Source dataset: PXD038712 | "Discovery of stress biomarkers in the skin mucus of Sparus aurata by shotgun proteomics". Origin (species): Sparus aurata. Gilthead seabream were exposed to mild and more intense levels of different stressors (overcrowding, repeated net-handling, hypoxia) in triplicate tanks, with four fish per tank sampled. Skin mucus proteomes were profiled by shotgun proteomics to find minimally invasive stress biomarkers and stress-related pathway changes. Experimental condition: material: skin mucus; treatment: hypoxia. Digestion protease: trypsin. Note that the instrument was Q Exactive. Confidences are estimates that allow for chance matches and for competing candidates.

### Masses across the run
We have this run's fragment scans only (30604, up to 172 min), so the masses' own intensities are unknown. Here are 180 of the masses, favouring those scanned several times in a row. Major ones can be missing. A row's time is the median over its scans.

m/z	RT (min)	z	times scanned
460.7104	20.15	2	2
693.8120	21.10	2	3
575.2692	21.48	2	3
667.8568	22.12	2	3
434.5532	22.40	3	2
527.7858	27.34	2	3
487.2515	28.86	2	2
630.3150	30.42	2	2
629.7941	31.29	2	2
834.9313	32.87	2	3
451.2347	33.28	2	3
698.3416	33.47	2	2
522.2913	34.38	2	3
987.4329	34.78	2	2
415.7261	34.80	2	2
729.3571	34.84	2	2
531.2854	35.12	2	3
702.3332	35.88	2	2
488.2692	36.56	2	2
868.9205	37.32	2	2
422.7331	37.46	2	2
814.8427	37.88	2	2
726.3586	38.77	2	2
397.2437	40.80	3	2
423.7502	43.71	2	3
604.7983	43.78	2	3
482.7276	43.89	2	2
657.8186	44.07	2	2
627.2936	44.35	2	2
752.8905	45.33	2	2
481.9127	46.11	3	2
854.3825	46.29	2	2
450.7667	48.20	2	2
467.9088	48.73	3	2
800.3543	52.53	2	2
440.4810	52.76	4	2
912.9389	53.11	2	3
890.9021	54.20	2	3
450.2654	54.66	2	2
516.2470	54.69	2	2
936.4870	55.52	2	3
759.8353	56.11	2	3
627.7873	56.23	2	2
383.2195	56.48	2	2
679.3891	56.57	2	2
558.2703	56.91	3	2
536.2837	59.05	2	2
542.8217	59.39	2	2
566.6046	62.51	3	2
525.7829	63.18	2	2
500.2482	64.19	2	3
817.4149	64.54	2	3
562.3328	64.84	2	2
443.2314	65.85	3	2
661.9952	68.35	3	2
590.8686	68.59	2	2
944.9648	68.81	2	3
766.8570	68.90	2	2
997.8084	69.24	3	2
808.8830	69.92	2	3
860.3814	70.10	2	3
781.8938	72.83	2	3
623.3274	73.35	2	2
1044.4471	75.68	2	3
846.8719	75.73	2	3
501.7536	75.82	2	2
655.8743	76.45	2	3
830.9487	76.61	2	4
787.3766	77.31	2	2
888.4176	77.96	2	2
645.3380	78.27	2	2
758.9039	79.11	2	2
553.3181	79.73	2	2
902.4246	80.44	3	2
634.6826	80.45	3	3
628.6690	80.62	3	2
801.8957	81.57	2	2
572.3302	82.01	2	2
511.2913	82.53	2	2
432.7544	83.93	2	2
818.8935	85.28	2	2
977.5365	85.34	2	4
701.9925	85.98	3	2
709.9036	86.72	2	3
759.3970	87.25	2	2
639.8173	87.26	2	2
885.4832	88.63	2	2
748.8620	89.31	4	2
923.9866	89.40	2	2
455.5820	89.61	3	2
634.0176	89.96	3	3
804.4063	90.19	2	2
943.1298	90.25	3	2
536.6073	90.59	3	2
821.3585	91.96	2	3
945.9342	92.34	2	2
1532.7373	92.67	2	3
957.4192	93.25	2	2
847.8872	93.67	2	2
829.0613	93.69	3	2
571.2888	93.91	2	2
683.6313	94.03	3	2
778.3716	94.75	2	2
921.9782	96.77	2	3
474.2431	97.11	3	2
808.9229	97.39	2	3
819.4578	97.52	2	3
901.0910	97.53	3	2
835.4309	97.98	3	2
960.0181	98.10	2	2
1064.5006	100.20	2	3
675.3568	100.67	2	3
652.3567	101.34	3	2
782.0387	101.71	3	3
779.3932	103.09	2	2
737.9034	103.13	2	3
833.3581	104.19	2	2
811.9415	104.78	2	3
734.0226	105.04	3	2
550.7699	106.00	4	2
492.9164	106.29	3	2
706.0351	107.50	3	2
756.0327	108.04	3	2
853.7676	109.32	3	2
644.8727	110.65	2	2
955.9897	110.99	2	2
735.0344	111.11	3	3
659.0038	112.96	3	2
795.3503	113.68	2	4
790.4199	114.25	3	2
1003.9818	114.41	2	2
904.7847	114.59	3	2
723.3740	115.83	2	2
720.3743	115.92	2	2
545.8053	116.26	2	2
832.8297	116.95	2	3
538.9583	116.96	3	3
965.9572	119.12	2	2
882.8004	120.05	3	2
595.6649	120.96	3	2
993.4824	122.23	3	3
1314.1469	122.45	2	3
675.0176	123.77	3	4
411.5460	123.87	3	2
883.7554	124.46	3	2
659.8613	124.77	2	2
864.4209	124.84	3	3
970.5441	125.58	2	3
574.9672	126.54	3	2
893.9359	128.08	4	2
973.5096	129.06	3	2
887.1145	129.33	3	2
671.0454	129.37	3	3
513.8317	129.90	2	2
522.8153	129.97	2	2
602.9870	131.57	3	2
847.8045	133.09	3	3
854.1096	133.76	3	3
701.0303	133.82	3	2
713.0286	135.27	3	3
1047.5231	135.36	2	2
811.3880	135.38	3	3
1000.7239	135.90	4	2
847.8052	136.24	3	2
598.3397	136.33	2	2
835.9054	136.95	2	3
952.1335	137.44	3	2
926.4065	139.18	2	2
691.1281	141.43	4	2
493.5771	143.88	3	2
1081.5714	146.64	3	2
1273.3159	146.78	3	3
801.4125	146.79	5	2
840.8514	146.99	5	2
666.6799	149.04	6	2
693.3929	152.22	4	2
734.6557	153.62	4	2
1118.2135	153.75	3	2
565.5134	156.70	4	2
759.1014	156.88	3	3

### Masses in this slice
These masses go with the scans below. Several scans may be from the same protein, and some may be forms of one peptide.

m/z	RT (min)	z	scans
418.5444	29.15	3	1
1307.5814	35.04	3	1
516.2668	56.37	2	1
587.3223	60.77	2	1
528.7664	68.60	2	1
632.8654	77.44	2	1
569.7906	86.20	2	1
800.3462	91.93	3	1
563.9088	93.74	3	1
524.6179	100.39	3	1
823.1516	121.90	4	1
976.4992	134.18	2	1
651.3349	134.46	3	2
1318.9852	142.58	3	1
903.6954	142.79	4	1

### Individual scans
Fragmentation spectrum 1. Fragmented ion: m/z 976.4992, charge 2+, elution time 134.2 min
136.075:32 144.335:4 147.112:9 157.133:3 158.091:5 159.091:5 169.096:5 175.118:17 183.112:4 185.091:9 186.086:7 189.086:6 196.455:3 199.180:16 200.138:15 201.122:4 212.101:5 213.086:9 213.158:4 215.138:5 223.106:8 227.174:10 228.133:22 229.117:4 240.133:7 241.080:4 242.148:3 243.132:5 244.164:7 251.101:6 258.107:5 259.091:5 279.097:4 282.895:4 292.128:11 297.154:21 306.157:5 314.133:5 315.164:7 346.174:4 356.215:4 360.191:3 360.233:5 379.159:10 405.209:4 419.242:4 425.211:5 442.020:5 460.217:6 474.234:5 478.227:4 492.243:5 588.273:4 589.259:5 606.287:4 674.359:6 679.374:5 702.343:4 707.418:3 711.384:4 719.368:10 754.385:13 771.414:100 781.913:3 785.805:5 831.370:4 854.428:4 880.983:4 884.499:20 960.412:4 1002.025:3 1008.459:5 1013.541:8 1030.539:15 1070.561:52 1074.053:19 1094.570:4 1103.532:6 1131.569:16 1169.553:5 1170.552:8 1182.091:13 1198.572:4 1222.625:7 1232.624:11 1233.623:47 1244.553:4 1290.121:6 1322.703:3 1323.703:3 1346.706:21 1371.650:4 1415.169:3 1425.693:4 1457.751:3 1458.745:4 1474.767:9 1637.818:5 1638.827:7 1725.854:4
First choice: NLSYQLYGEIPPSALMR (prob. 0.99)
From: Plakophilin 3a (PKP3, A0A671U4I6)
Fragment matches: {"y1+": 175.12, "y2+": 306.16, "y3+": 419.24, "y6+": 674.36, "y7+": 771.41, "y8+": 884.50, "y9+": 1013.54, "y10+": 1070.56, "y11+": 1233.62, "y12+": 1346.71, "y13+": 1474.77, "y14+": 1637.82, "b2+": 228.13, "b3+": 315.16, "b4+": 478.23, "b5+": 606.29, "b6+": 719.37, "y1-NH3+": 158.09, "y7-NH3+": 754.39, "y13-NH3+": 1457.75, "y15-NH3++": 854.43, "b3-H2O+": 297.15, "b4-H2O+": 460.22, "b5-H2O+": 588.27, "b5-NH3+": 589.26, "b6-NH3+": 702.34, "a2+": 200.14, "int. LS-H2O": 183.11, "int. PS": 185.09, "int. LS": 201.12, "int. EI-CO": 215.14, "int. SY-CO": 223.11, "int. QL": 242.15, "int. EI": 243.13, "int. SY": 251.10, "int. YQ": 292.13, "int. SYQ": 379.16, "int. YQL": 405.21, "int. LSYQ": 492.24, "Y immonium": 136.08, "y13-NH3+ M+1": 1458.75, "y14+ M+1": 1638.83}

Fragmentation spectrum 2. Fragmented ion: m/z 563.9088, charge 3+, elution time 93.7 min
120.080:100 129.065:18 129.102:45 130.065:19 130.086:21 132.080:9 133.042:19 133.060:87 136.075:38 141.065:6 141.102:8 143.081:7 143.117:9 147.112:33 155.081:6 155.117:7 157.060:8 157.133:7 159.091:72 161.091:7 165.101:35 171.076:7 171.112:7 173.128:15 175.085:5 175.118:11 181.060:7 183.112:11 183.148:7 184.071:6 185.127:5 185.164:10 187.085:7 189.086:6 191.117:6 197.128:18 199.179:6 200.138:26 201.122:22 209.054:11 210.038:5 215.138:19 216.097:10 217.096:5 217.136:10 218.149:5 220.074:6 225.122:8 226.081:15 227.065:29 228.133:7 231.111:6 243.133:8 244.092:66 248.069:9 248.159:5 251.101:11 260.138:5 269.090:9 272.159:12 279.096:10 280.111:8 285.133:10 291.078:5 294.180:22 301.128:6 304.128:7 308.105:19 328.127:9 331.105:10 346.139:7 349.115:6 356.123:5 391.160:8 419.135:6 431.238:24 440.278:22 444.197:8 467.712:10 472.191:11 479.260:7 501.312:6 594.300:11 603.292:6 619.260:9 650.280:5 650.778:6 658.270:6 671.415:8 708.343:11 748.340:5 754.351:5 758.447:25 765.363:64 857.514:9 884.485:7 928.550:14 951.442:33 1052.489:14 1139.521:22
First choice: DQFC(+57.02)STWGNYHFK (prob. 0.99)
From: VWFD domain-containing protein (A0A671WTC0)
Fragment matches: {"y1+": 147.11, "y2+": 294.18, "y3+": 431.24, "y4+": 594.30, "y5+": 708.34, "y6+": 765.36, "y7+": 951.44, "y8+": 1052.49, "y9+": 1139.52, "y10++": 650.28, "b2+": 244.09, "b3+": 391.16, "y1-H2O+": 129.10, "y1-NH3+": 130.09, "y6-NH3+": 748.34, "y7-NH3++": 467.71, "b2-H2O+": 226.08, "b2-NH3+": 227.07, "a2+": 216.10, "int. ST-CO": 161.09, "int. ST-H2O": 171.08, "int. ST": 189.09, "int. C(+57.02)S-CO": 220.07, "int. C(+57.02)S": 248.07, "int. FC(+57.02)-CO": 280.11, "int. HF": 285.13, "int. YH": 301.13, "int. FC(+57.02)": 308.11, "int. C(+57.02)ST-H2O": 331.11, "int. C(+57.02)ST": 349.12, "int. GNYH": 472.19, "F immonium": 120.08, "C(cam) immonium": 133.04, "Y immonium": 136.08, "W immonium": 159.09, "y10++ M+1": 650.78}

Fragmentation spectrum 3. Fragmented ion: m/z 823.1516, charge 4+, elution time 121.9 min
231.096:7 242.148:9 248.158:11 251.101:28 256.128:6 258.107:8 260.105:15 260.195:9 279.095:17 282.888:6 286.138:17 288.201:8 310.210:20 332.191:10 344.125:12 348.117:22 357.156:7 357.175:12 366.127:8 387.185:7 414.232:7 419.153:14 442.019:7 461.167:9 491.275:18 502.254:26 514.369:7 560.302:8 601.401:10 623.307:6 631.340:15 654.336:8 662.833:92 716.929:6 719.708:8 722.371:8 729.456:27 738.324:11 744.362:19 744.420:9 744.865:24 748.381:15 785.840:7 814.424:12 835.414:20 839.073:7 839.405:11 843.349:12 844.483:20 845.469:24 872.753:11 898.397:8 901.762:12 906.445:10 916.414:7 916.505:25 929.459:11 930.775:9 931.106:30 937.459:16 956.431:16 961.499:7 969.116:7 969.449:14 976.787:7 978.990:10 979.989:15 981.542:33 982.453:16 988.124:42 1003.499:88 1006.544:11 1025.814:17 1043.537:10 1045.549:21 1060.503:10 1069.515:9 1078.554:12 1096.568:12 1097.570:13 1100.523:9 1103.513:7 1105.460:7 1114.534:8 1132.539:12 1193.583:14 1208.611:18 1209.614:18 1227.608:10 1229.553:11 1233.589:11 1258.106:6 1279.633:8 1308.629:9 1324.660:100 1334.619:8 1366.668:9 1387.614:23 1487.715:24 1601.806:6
First choice: LTLGDSSTEDDAKVEQLYPMDHDQSIILR (prob. 0.99)
From: Serpin peptidase inhibitor, clade G (C1 inhibitor), member 1 (serping1, A0A671X2S7)
Fragment matches: {"y2+": 288.20, "y4+": 514.37, "y5+": 601.40, "y6+": 729.46, "y7+": 844.48, "y8+": 981.54, "y8++": 491.28, "y9+": 1096.57, "y10+": 1227.61, "y11+": 1324.66, "y11++": 662.83, "y12+": 1487.72, "y12++": 744.36, "y15++": 929.46, "y16++": 978.99, "y18++": 1078.55, "y20++": 1193.58, "y21++": 1258.11, "y21+++": 839.07, "y22++": 1308.63, "y22+++": 872.75, "y23+++": 901.76, "y24+++": 930.78, "y25+++": 969.12, "y26+++": 988.12, "y27+++": 1025.81, "y7-NH3++": 414.23, "b3-H2O+": 310.21, "int. LGD": 286.14, "int. PMD": 344.13, "int. VEQ": 357.18, "int. TLGD": 387.19, "y12++ M+1": 744.87, "y21+++ M+1": 839.41, "y25+++ M+1": 969.45, "y9+ M+1": 1097.57}

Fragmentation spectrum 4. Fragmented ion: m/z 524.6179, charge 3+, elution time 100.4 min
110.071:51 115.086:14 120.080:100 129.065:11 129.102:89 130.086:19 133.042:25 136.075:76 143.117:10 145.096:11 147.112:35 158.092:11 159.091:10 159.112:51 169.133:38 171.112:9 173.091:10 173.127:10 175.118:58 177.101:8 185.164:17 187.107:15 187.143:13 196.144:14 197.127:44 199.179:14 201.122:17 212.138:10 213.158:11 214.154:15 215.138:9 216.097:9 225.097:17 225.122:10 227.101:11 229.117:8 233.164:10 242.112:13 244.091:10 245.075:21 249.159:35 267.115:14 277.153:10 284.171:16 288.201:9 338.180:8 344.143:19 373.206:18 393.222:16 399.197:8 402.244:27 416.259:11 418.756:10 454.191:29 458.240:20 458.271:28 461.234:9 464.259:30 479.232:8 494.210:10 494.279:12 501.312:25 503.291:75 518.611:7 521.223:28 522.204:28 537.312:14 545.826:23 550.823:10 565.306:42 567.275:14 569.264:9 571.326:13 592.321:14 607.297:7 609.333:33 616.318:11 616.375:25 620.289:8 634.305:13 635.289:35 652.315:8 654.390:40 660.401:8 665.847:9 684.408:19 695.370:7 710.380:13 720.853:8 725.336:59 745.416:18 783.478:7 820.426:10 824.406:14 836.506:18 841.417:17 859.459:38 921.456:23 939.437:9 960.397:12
First choice: QLDDLKNELSQLR (prob. 0.99)
From: Large ribosomal subunit protein uL29 (RPL35, A0A671U4S3)
Fragment matches: {"y1+": 175.12, "y2+": 288.20, "y3+": 416.26, "y4+": 503.29, "y5+": 616.38, "y6+": 745.42, "y7+": 859.46, "y8++": 494.28, "y9++": 550.82, "y11++": 665.85, "y1-NH3+": 158.09, "b2-NH3+": 225.12, "b4-H2O+": 454.19, "b5-H2O+": 567.28, "b6-H2O+": 695.37, "b8-NH3+": 939.44, "b11-NH3++": 634.31, "a2+": 214.15, "prec-H2O+++": 518.61}
Likely also present: QWSHLPVC(+57.02)TAAFR (3+, m/z 524.93): y3+ 393.22, y4+ 464.26, y5+ 565.31, b5+ 652.32, y6+ 725.34, y7+ 824.41, y8+ 921.46

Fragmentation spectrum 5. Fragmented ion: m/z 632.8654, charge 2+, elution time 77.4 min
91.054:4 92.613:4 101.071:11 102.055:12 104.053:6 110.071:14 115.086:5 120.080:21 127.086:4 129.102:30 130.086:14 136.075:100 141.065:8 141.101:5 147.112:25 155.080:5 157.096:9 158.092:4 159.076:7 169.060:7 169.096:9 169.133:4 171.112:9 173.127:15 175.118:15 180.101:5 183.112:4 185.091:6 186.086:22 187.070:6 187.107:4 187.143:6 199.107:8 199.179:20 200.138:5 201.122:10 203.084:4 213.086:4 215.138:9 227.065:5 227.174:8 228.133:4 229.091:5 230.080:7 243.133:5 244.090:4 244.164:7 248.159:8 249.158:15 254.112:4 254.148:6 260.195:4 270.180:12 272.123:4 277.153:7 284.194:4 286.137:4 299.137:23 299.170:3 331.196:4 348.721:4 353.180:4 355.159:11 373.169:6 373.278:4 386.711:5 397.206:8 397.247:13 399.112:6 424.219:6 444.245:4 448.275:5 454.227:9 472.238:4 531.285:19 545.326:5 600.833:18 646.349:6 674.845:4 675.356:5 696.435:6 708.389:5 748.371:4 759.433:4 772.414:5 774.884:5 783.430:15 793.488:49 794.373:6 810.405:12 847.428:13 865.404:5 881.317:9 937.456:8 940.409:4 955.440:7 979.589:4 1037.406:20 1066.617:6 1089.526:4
First choice: TPSSVPPLLTPR (prob. 0.99)
From: IkappaB kinase (IKBKB, A0A671YHB7)
Fragment matches: {"y1+": 175.12, "y6+": 696.44, "y6++": 348.72, "y7+": 793.49, "y7++": 397.25, "y9+": 979.59, "y10+": 1066.62, "b2+": 199.11, "b3+": 286.14, "b4+": 373.17, "b5+": 472.24, "y1-NH3+": 158.09, "b4-H2O+": 355.16, "b5-H2O+": 454.23, "a2+": 171.11, "a5+": 444.25}

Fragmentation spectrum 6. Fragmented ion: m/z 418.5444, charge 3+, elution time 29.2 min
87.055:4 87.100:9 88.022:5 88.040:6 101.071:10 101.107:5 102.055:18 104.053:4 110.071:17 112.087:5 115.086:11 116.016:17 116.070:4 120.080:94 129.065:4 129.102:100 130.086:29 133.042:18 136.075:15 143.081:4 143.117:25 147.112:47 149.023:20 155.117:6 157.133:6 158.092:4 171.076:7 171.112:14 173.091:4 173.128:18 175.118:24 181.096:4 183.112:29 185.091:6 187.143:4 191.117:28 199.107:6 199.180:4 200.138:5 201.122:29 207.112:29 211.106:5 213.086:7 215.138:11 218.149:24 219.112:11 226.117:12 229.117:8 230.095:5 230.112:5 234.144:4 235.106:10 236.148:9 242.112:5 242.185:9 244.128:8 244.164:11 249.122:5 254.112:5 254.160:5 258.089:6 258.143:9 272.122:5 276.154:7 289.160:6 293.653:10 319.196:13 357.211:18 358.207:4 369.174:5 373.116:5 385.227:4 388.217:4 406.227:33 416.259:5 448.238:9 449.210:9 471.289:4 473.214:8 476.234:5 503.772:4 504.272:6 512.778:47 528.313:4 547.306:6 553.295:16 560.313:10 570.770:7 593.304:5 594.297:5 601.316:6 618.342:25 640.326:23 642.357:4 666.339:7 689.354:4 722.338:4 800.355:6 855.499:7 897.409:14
First choice: LKDPC(+57.02)SFSTAK (prob. 0.99)
From: VWFD domain-containing protein (A0A671WTC0)
Fragment matches: {"y1+": 147.11, "y2+": 218.15, "y3+": 319.20, "y4+": 406.23, "y5+": 553.30, "y6+": 640.33, "y7+": 800.36, "y8+": 897.41, "y8++": 449.21, "y10++": 570.77, "b2+": 242.19, "b3+": 357.21, "y1-H2O+": 129.10, "y1-NH3+": 130.09, "y2-H2O+": 200.14, "y2-NH3+": 201.12, "y4-H2O+": 388.22, "int. DPC(+57.02)": 373.12, "D immonium": 88.04, "K immonium": 101.11, "F immonium": 120.08, "C(cam) immonium": 133.04}

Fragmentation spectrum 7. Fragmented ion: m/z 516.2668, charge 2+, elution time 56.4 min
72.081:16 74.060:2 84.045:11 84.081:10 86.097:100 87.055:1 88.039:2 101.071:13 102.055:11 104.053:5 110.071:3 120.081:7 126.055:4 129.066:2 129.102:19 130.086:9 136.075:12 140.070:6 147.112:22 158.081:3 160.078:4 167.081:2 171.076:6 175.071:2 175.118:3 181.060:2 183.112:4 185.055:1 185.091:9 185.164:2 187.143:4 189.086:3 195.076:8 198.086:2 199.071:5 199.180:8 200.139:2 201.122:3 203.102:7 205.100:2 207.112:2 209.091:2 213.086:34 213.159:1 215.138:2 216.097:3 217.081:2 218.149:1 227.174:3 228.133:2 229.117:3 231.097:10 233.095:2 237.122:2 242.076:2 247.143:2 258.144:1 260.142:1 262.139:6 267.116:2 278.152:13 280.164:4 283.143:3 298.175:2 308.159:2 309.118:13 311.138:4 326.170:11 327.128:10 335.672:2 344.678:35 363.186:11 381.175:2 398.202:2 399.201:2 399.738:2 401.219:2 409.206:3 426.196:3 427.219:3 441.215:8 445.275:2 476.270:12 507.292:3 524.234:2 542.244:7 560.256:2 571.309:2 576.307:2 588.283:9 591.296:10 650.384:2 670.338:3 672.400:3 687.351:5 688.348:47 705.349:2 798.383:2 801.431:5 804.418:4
First choice: ETLPDLTDK (prob. 0.99)
From: Plakophilin 3a (PKP3, A0A671U4I6)
Fragment matches: {"y1+": 147.11, "y2+": 262.14, "y3+": 363.19, "y4+": 476.27, "y5+": 591.30, "y6+": 688.35, "y6++": 344.68, "y7+": 801.43, "y7++": 401.22, "b2+": 231.10, "y1-H2O+": 129.10, "y1-NH3+": 130.09, "y6-H2O+": 670.34, "y6-H2O++": 335.67, "b2-H2O+": 213.09, "b3-H2O+": 326.17, "a1+": 102.06, "a2+": 203.10, "int. TL-CO": 187.14, "int. TD-CO": 189.09, "int. TD-H2O": 199.07, "int. DL-CO": 201.12, "int. TL": 215.14, "int. TD": 217.08, "int. DL": 229.12, "int. TLPD": 427.22, "int. PDLTD": 542.24, "T immonium": 74.06, "E-H2O immonium": 84.05, "K-NH3 immonium": 84.08, "L/I immonium": 86.10, "D immonium": 88.04}

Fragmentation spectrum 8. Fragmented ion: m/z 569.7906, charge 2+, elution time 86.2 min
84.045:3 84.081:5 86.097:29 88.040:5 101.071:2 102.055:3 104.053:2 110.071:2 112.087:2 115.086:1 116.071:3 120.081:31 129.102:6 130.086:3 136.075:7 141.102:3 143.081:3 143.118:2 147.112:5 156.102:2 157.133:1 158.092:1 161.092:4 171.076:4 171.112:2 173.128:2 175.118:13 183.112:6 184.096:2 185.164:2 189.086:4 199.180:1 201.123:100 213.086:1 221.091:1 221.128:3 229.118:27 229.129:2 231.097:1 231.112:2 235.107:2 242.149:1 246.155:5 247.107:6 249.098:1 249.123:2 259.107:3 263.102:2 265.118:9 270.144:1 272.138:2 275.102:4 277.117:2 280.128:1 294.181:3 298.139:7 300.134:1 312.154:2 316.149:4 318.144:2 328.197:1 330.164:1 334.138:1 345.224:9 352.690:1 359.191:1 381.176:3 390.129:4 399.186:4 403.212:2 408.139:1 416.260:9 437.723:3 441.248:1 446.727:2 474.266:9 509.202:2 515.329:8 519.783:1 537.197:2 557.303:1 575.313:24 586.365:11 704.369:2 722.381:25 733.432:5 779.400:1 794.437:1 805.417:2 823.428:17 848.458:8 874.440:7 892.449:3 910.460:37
First choice: DLSTFTEVAR (prob. 0.99)
From: Plakophilin 3a (PKP3, A0A671U4I6)
Fragment matches: {"y1+": 175.12, "y2+": 246.16, "y3+": 345.22, "y4+": 474.27, "y5+": 575.31, "y6+": 722.38, "y7+": 823.43, "y8+": 910.46, "b2+": 229.12, "b3+": 316.15, "y1-NH3+": 158.09, "y2-NH3+": 229.13, "y3-NH3+": 328.20, "y5-H2O+": 557.30, "y6-H2O+": 704.37, "y6-H2O++": 352.69, "y7-H2O+": 805.42, "y7-H2O++": 403.21, "y8-H2O+": 892.45, "y8-H2O++": 446.73, "b3-H2O+": 298.14, "b4-H2O+": 399.19, "a1+": 88.04, "a2+": 201.12, "int. VA-CO": 143.12, "int. ST-CO": 161.09, "int. ST-H2O": 171.08, "int. VA": 171.11, "int. ST": 189.09, "int. TE-H2O": 213.09, "int. TF-CO": 221.13, "int. TE": 231.10, "int. TF-H2O": 231.11, "int. TF": 249.12, "int. TEV-H2O": 312.15, "int. TEV": 330.16, "E-H2O immonium": 84.05, "L/I immonium": 86.10, "E immonium": 102.06, "R-NH3 immonium": 112.09, "F immonium": 120.08}
Likely also present: EYDFAVAVAR (2+, m/z 570.79): b3+ 408.14, y4+ 416.26, y5+ 515.33, y6+ 586.37, y7+ 733.43, y8+ 848.46

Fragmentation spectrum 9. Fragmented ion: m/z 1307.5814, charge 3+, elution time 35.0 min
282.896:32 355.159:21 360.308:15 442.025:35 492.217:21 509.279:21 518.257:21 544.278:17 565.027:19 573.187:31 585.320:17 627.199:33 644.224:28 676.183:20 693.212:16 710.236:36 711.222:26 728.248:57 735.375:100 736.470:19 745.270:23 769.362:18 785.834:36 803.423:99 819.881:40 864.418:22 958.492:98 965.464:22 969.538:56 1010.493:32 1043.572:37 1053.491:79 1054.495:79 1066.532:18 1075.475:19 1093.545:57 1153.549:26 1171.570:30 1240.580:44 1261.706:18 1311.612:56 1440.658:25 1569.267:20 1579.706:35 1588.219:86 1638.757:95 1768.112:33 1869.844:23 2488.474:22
First choice: NDDNNATPAEGGTTTTTTTTSTEPTEASSTTEPEQHPK as its M+1 isotope (prob. 0.90)
From: 17S U2 SnRNP complex component HTATSF1 (TCERG1, A0A671VSM7)
Fragment matches: {"y4+": 509.28, "y6+": 735.38, "y7+": 864.42, "y8+": 965.46, "y10+": 1153.55, "y11+": 1240.58, "y12+": 1311.61, "y13+": 1440.66, "y15+": 1638.76, "y15++": 819.88, "y31++": 1588.22, "b5+": 573.19, "b6+": 644.22, "b7+": 745.27, "y31-NH3++": 1579.71, "b6-NH3+": 627.20, "b7-NH3+": 728.25, "int. PEQ": 355.16, "int. PEQH": 492.22}

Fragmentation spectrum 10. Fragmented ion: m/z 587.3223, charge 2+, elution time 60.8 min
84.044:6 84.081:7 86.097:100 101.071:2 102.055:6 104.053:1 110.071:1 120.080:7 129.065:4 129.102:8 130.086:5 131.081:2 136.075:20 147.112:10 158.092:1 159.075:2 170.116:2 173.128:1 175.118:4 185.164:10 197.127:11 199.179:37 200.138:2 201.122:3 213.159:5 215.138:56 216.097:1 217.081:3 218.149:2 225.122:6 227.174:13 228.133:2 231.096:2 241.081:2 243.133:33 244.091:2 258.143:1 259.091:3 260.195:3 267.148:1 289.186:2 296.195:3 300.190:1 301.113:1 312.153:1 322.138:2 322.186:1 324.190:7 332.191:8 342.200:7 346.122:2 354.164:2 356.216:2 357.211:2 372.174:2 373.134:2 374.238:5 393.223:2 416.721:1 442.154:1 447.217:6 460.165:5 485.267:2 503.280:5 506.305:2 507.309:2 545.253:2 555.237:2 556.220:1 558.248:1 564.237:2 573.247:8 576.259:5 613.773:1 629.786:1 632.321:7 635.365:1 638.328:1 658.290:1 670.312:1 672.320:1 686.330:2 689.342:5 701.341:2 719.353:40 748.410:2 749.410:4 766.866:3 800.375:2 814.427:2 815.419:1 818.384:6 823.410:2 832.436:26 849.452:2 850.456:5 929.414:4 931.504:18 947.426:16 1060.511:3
First choice: EIVLSEENIK (prob. 0.99)
From: VWFD domain-containing protein (A0A671WTC0)
Fragment matches: {"y1+": 147.11, "y2+": 260.20, "y3+": 374.24, "y4+": 503.28, "y5+": 632.32, "y6+": 719.35, "y7+": 832.44, "y7++": 416.72, "y8+": 931.50, "b2+": 243.13, "b3+": 342.20, "y1-H2O+": 129.10, "y1-NH3+": 130.09, "y3-NH3+": 357.21, "y4-H2O+": 485.27, "y6-H2O+": 701.34, "y7-H2O+": 814.43, "b2-H2O+": 225.12, "b3-H2O+": 324.19, "a1+": 102.06, "a2+": 215.14, "int. LS-CO": 173.13, "int. IV-CO": 185.16, "int. NI-CO": 200.14, "int. LS": 201.12, "int. IV": 213.16, "int. EN-CO": 216.10, "int. SE": 217.08, "int. NI": 228.13, "int. EE-CO": 231.10, "int. EE-H2O": 241.08, "int. EN": 244.09, "int. EE": 259.09, "int. VLS": 300.19, "int. SEE": 346.12, "int. EEN": 373.13, "int. SEEN": 460.17, "E-H2O immonium": 84.04, "K-NH3 immonium": 84.08, "L/I immonium": 86.10}
Likely also present: LLEELEDGQK (2+, m/z 587.30): b2+ 227.17, y3+ 332.19, b3+ 356.22, y4+ 447.22, y5+ 576.26, y6+ 689.34, y7+ 818.38, y8+ 947.43, y9+ 1060.51

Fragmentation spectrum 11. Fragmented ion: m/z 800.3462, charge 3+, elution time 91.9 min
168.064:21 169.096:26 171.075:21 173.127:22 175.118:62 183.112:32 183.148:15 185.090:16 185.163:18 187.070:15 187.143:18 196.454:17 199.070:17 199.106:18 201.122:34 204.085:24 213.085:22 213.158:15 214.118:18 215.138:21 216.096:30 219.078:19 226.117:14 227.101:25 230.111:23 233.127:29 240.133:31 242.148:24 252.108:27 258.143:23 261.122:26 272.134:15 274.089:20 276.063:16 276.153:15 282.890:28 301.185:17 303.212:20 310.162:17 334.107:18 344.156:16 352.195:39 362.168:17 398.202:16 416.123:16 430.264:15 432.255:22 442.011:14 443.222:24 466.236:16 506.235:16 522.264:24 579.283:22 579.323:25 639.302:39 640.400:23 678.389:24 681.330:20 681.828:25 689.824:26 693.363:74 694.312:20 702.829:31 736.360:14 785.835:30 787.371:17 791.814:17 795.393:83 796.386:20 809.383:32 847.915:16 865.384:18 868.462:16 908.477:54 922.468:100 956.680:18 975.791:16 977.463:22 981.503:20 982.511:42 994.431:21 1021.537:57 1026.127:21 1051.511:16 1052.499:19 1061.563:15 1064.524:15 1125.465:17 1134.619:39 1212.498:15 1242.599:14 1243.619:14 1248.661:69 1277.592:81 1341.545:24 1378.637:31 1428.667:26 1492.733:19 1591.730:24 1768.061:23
First choice: C(+57.02)DGTC(+57.02)TIYGEGNYITFDEKR (prob. 0.90)
From: VWFD domain-containing protein (A0A671WTC0)
Fragment matches: {"y1+": 175.12, "y2+": 303.21, "y3+": 432.26, "y6+": 795.39, "y6++": 398.20, "y7+": 908.48, "y10+": 1242.60, "y12+": 1428.67, "y13+": 1591.73, "b2+": 276.06, "b4-H2O+": 416.12}

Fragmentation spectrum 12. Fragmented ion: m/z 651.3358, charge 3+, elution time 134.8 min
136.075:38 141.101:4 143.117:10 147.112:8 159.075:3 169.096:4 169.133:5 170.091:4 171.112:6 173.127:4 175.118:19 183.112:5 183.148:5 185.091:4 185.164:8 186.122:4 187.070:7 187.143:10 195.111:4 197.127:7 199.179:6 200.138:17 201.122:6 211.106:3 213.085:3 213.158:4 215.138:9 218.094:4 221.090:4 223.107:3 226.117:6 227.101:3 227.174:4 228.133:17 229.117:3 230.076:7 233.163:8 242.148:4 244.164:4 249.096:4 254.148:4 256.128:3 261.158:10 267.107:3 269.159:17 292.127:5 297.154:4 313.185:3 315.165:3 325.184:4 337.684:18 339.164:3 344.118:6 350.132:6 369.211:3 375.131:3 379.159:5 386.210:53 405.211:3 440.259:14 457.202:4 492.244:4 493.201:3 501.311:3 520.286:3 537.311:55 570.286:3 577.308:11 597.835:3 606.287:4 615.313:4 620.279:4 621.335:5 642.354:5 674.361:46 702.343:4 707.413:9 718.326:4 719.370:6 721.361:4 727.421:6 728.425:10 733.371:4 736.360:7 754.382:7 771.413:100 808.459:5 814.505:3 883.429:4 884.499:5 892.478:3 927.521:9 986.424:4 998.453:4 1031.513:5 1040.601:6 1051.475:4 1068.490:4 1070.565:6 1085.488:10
Same neutral mass as scan 1, in a different charge state. The peaks in common include that scan's b3+, b5+, b6+, y1+, y6+, y7+, y8+ and y10+.
First choice: NLSYQLYGEIPPSALMR (prob. 0.99)
From: Plakophilin 3a (PKP3, A0A671U4I6)
Fragment matches: {"y1+": 175.12, "y5+": 577.31, "y6+": 674.36, "y6++": 337.68, "y7+": 771.41, "y7++": 386.21, "y8+": 884.50, "y10+": 1070.57, "b2+": 228.13, "b3+": 315.17, "b5+": 606.29, "b6+": 719.37, "b9+": 1068.49, "y7-NH3+": 754.38, "b2-NH3+": 211.11, "b3-H2O+": 297.15, "b6-NH3+": 702.34, "b9-NH3+": 1051.48, "a2+": 200.14, "int. SA": 159.08, "int. LS-CO": 173.13, "int. LS-H2O": 183.11, "int. PS": 185.09, "int. GE": 187.07, "int. PP": 195.11, "int. LS": 201.12, "int. YG": 221.09, "int. QL": 242.15, "int. PSA": 256.13, "int. YQ": 292.13, "int. YGE": 350.13, "int. PSAL": 369.21, "int. SYQ": 379.16, "int. YQL": 405.21, "int. LSYQ": 492.24, "Y immonium": 136.08}

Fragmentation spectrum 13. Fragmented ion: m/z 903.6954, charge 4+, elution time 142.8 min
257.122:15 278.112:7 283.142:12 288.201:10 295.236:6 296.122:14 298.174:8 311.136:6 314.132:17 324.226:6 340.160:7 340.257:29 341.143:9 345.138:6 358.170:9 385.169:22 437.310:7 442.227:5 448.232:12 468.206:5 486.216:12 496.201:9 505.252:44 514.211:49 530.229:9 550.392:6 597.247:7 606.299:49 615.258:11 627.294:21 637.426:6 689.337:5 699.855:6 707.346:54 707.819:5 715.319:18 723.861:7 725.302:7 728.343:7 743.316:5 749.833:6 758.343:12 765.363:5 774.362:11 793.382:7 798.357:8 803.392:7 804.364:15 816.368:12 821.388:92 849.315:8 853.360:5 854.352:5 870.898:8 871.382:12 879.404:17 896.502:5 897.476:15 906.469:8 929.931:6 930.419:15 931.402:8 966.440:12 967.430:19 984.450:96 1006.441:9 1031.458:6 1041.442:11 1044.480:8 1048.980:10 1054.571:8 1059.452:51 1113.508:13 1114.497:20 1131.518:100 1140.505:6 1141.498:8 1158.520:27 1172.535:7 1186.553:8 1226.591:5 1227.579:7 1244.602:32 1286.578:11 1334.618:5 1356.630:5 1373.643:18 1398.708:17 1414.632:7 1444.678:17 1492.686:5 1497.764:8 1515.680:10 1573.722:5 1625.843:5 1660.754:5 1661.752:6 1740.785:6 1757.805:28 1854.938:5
First choice: ILIPLSGSSGETNEVQQTPSEAEIFYNTTGC(+57.02)LR (prob. 0.99)
From: Plakophilin 3a (PKP3, A0A671U4I6)
Fragment matches: {"y2+": 288.20, "y3+": 448.23, "y4+": 505.25, "y5+": 606.30, "y6+": 707.35, "y7+": 821.39, "y8+": 984.45, "y9+": 1131.52, "y10+": 1244.60, "y11+": 1373.64, "y12+": 1444.68, "y13+": 1573.72, "y14+": 1660.75, "y15+": 1757.81, "y15++": 879.40, "y16++": 929.93, "b3+": 340.26, "b4+": 437.31, "b5+": 550.39, "b6+": 637.43, "b11+": 1054.57, "b14+": 1398.71, "b15+": 1497.76, "b18+": 1854.94, "y6-H2O+": 689.34, "y7-NH3+": 804.36, "y8-H2O+": 966.44, "y8-NH3+": 967.43, "y9-H2O+": 1113.51, "y9-NH3+": 1114.50, "y10-H2O+": 1226.59, "y10-NH3+": 1227.58, "y15-NH3+": 1740.79, "y15-NH3++": 870.90, "y18-H2O++": 1048.98, "int. QQ": 257.12, "int. YN": 278.11, "int. FY-CO": 283.14, "int. PSE-H2O": 296.12, "int. PLS": 298.17, "int. FY": 311.14, "int. PSE": 314.13, "int. LIP": 324.23, "int. QQT-H2O": 340.16, "int. ETN": 345.14, "int. QQT": 358.17, "int. PSEA": 385.17, "int. PLSGS": 442.23, "int. PSEAE": 514.21, "int. PSEAEI": 627.29, "y14+ M+1": 1661.75}

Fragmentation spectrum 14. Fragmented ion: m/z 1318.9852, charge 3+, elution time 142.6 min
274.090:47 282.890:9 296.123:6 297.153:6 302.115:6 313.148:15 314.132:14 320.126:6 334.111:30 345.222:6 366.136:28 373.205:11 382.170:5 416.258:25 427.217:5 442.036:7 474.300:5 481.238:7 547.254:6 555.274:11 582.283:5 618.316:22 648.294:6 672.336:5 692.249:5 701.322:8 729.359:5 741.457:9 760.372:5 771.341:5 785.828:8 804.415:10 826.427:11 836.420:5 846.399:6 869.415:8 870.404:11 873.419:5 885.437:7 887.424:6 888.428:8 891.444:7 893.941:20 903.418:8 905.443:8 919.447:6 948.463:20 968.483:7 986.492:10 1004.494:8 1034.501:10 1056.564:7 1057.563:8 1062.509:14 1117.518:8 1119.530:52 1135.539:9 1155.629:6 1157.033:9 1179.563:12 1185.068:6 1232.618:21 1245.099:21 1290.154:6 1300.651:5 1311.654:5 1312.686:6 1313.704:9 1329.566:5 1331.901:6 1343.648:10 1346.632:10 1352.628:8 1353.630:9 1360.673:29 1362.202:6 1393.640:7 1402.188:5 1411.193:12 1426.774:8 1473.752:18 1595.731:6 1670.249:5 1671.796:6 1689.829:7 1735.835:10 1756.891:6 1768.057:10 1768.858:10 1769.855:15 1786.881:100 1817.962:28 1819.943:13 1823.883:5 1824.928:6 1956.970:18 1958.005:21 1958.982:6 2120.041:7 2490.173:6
First choice: TSMINTASVVMPNTSVTTYGLPSEIQLGNGSSVSDAVAR (prob. 0.99)
From: Plakophilin 3a (PKP3, A0A671U4I6)
Fragment matches: {"y3+": 345.22, "y4+": 416.26, "y6+": 618.32, "y8+": 804.42, "y9+": 891.44, "y10+": 948.46, "y11+": 1062.51, "y12+": 1119.53, "y13+": 1232.62, "y14+": 1360.67, "y15+": 1473.75, "y17+": 1689.83, "y18+": 1786.88, "y18++": 893.94, "y20+": 1956.97, "y21+": 2120.04, "b3+": 320.13, "b5+": 547.25, "b6+": 648.29, "b9+": 905.44, "b10+": 1004.49, "b11+": 1135.54, "b13+": 1346.63, "y14-NH3+": 1343.65, "y17-H2O++": 836.42, "y18-H2O+": 1768.86, "y18-NH3+": 1769.86, "y18-NH3++": 885.44, "y28-NH3++": 1402.19, "b3-H2O+": 302.12, "b7-H2O+": 701.32, "b9-H2O+": 887.42, "b10-H2O+": 986.49, "b11-H2O+": 1117.52, "int. PSE-H2O": 296.12, "int. PNT": 313.15, "int. PSE": 314.13, "int. LPSE": 427.22, "int. PSEIQ": 555.27}

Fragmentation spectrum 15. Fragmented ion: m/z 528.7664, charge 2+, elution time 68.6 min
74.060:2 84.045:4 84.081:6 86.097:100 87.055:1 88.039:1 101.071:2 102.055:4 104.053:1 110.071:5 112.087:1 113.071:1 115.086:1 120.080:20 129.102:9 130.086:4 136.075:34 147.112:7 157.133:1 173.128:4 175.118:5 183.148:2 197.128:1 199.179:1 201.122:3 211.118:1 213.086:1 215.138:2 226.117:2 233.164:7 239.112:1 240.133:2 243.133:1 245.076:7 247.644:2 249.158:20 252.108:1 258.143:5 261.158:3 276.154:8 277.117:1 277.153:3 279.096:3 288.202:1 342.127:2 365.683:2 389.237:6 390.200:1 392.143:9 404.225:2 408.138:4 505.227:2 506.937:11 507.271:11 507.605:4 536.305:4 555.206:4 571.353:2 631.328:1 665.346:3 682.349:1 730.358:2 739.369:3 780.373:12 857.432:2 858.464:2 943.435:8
First choice: IYDEFIEK (prob. 0.99)
From: VWFD domain-containing protein (A0A671WTC0)
Fragment matches: {"y1+": 147.11, "y2+": 276.15, "y3+": 389.24, "y4+": 536.31, "y5+": 665.35, "y6+": 780.37, "y7+": 943.44, "b2+": 277.15, "y1-H2O+": 129.10, "y1-NH3+": 130.09, "y2-H2O+": 258.14, "a2+": 249.16, "int. IE-CO": 215.14, "int. FI-CO": 233.16, "int. IE": 243.13, "int. DE": 245.08, "int. FI": 261.16, "int. EF": 277.12, "int. YD": 279.10, "int. EFI": 390.20, "int. DEF": 392.14, "int. YDE": 408.14, "int. DEFI": 505.23, "int. YDEF": 555.21, "E-H2O immonium": 84.05, "K-NH3 immonium": 84.08, "L/I immonium": 86.10, "D immonium": 88.04, "E immonium": 102.06, "F immonium": 120.08, "Y immonium": 136.08}

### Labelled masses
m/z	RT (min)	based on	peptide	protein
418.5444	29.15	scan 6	LKDPC(+57.02)SFSTAK	VWFD domain-containing protein (A0A671WTC0)
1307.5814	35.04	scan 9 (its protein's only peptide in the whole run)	NDDNNATPAEGGTTTTTTTTSTEPTEASSTTEPEQHPK as its M+1 isotope	TCERG1 (rests on one peptide)
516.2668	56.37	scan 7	ETLPDLTDK	PKP3
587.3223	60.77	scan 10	EIVLSEENIK	VWFD domain-containing protein (A0A671WTC0)
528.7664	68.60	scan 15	IYDEFIEK	VWFD domain-containing protein (A0A671WTC0)
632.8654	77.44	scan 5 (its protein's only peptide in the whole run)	TPSSVPPLLTPR	IKBKB (rests on one peptide)
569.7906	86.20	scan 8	DLSTFTEVAR	PKP3
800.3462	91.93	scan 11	C(+57.02)DGTC(+57.02)TIYGEGNYITFDEKR	VWFD domain-containing protein (A0A671WTC0)
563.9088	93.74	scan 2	DQFC(+57.02)STWGNYHFK	VWFD domain-containing protein (A0A671WTC0)
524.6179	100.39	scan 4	QLDDLKNELSQLR	RPL35
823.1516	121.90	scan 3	LTLGDSSTEDDAKVEQLYPMDHDQSIILR	serping1
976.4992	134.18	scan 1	NLSYQLYGEIPPSALMR	PKP3
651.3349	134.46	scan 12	NLSYQLYGEIPPSALMR	PKP3
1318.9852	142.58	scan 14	TSMINTASVVMPNTSVTTYGLPSEIQLGNGSSVSDAVAR	PKP3
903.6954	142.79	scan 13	ILIPLSGSSGETNEVQQTPSEAEIFYNTTGC(+57.02)LR	PKP3

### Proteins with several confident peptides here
- Scans 1, 7, 8, 12, 13 and 14: 5 peptides of Plakophilin 3a (PKP3, A0A671U4I6). These scans cover residues 3-41, 492-533, 583-599 and 632-641 of its 847 residues.
- Scans 2, 6, 10, 11 and 15: 5 peptides of VWFD domain-containing protein (A0A671WTC0). These scans cover residues 1-13, 142-149, 535-545, 820-839 and 891-900 of its 1322 residues.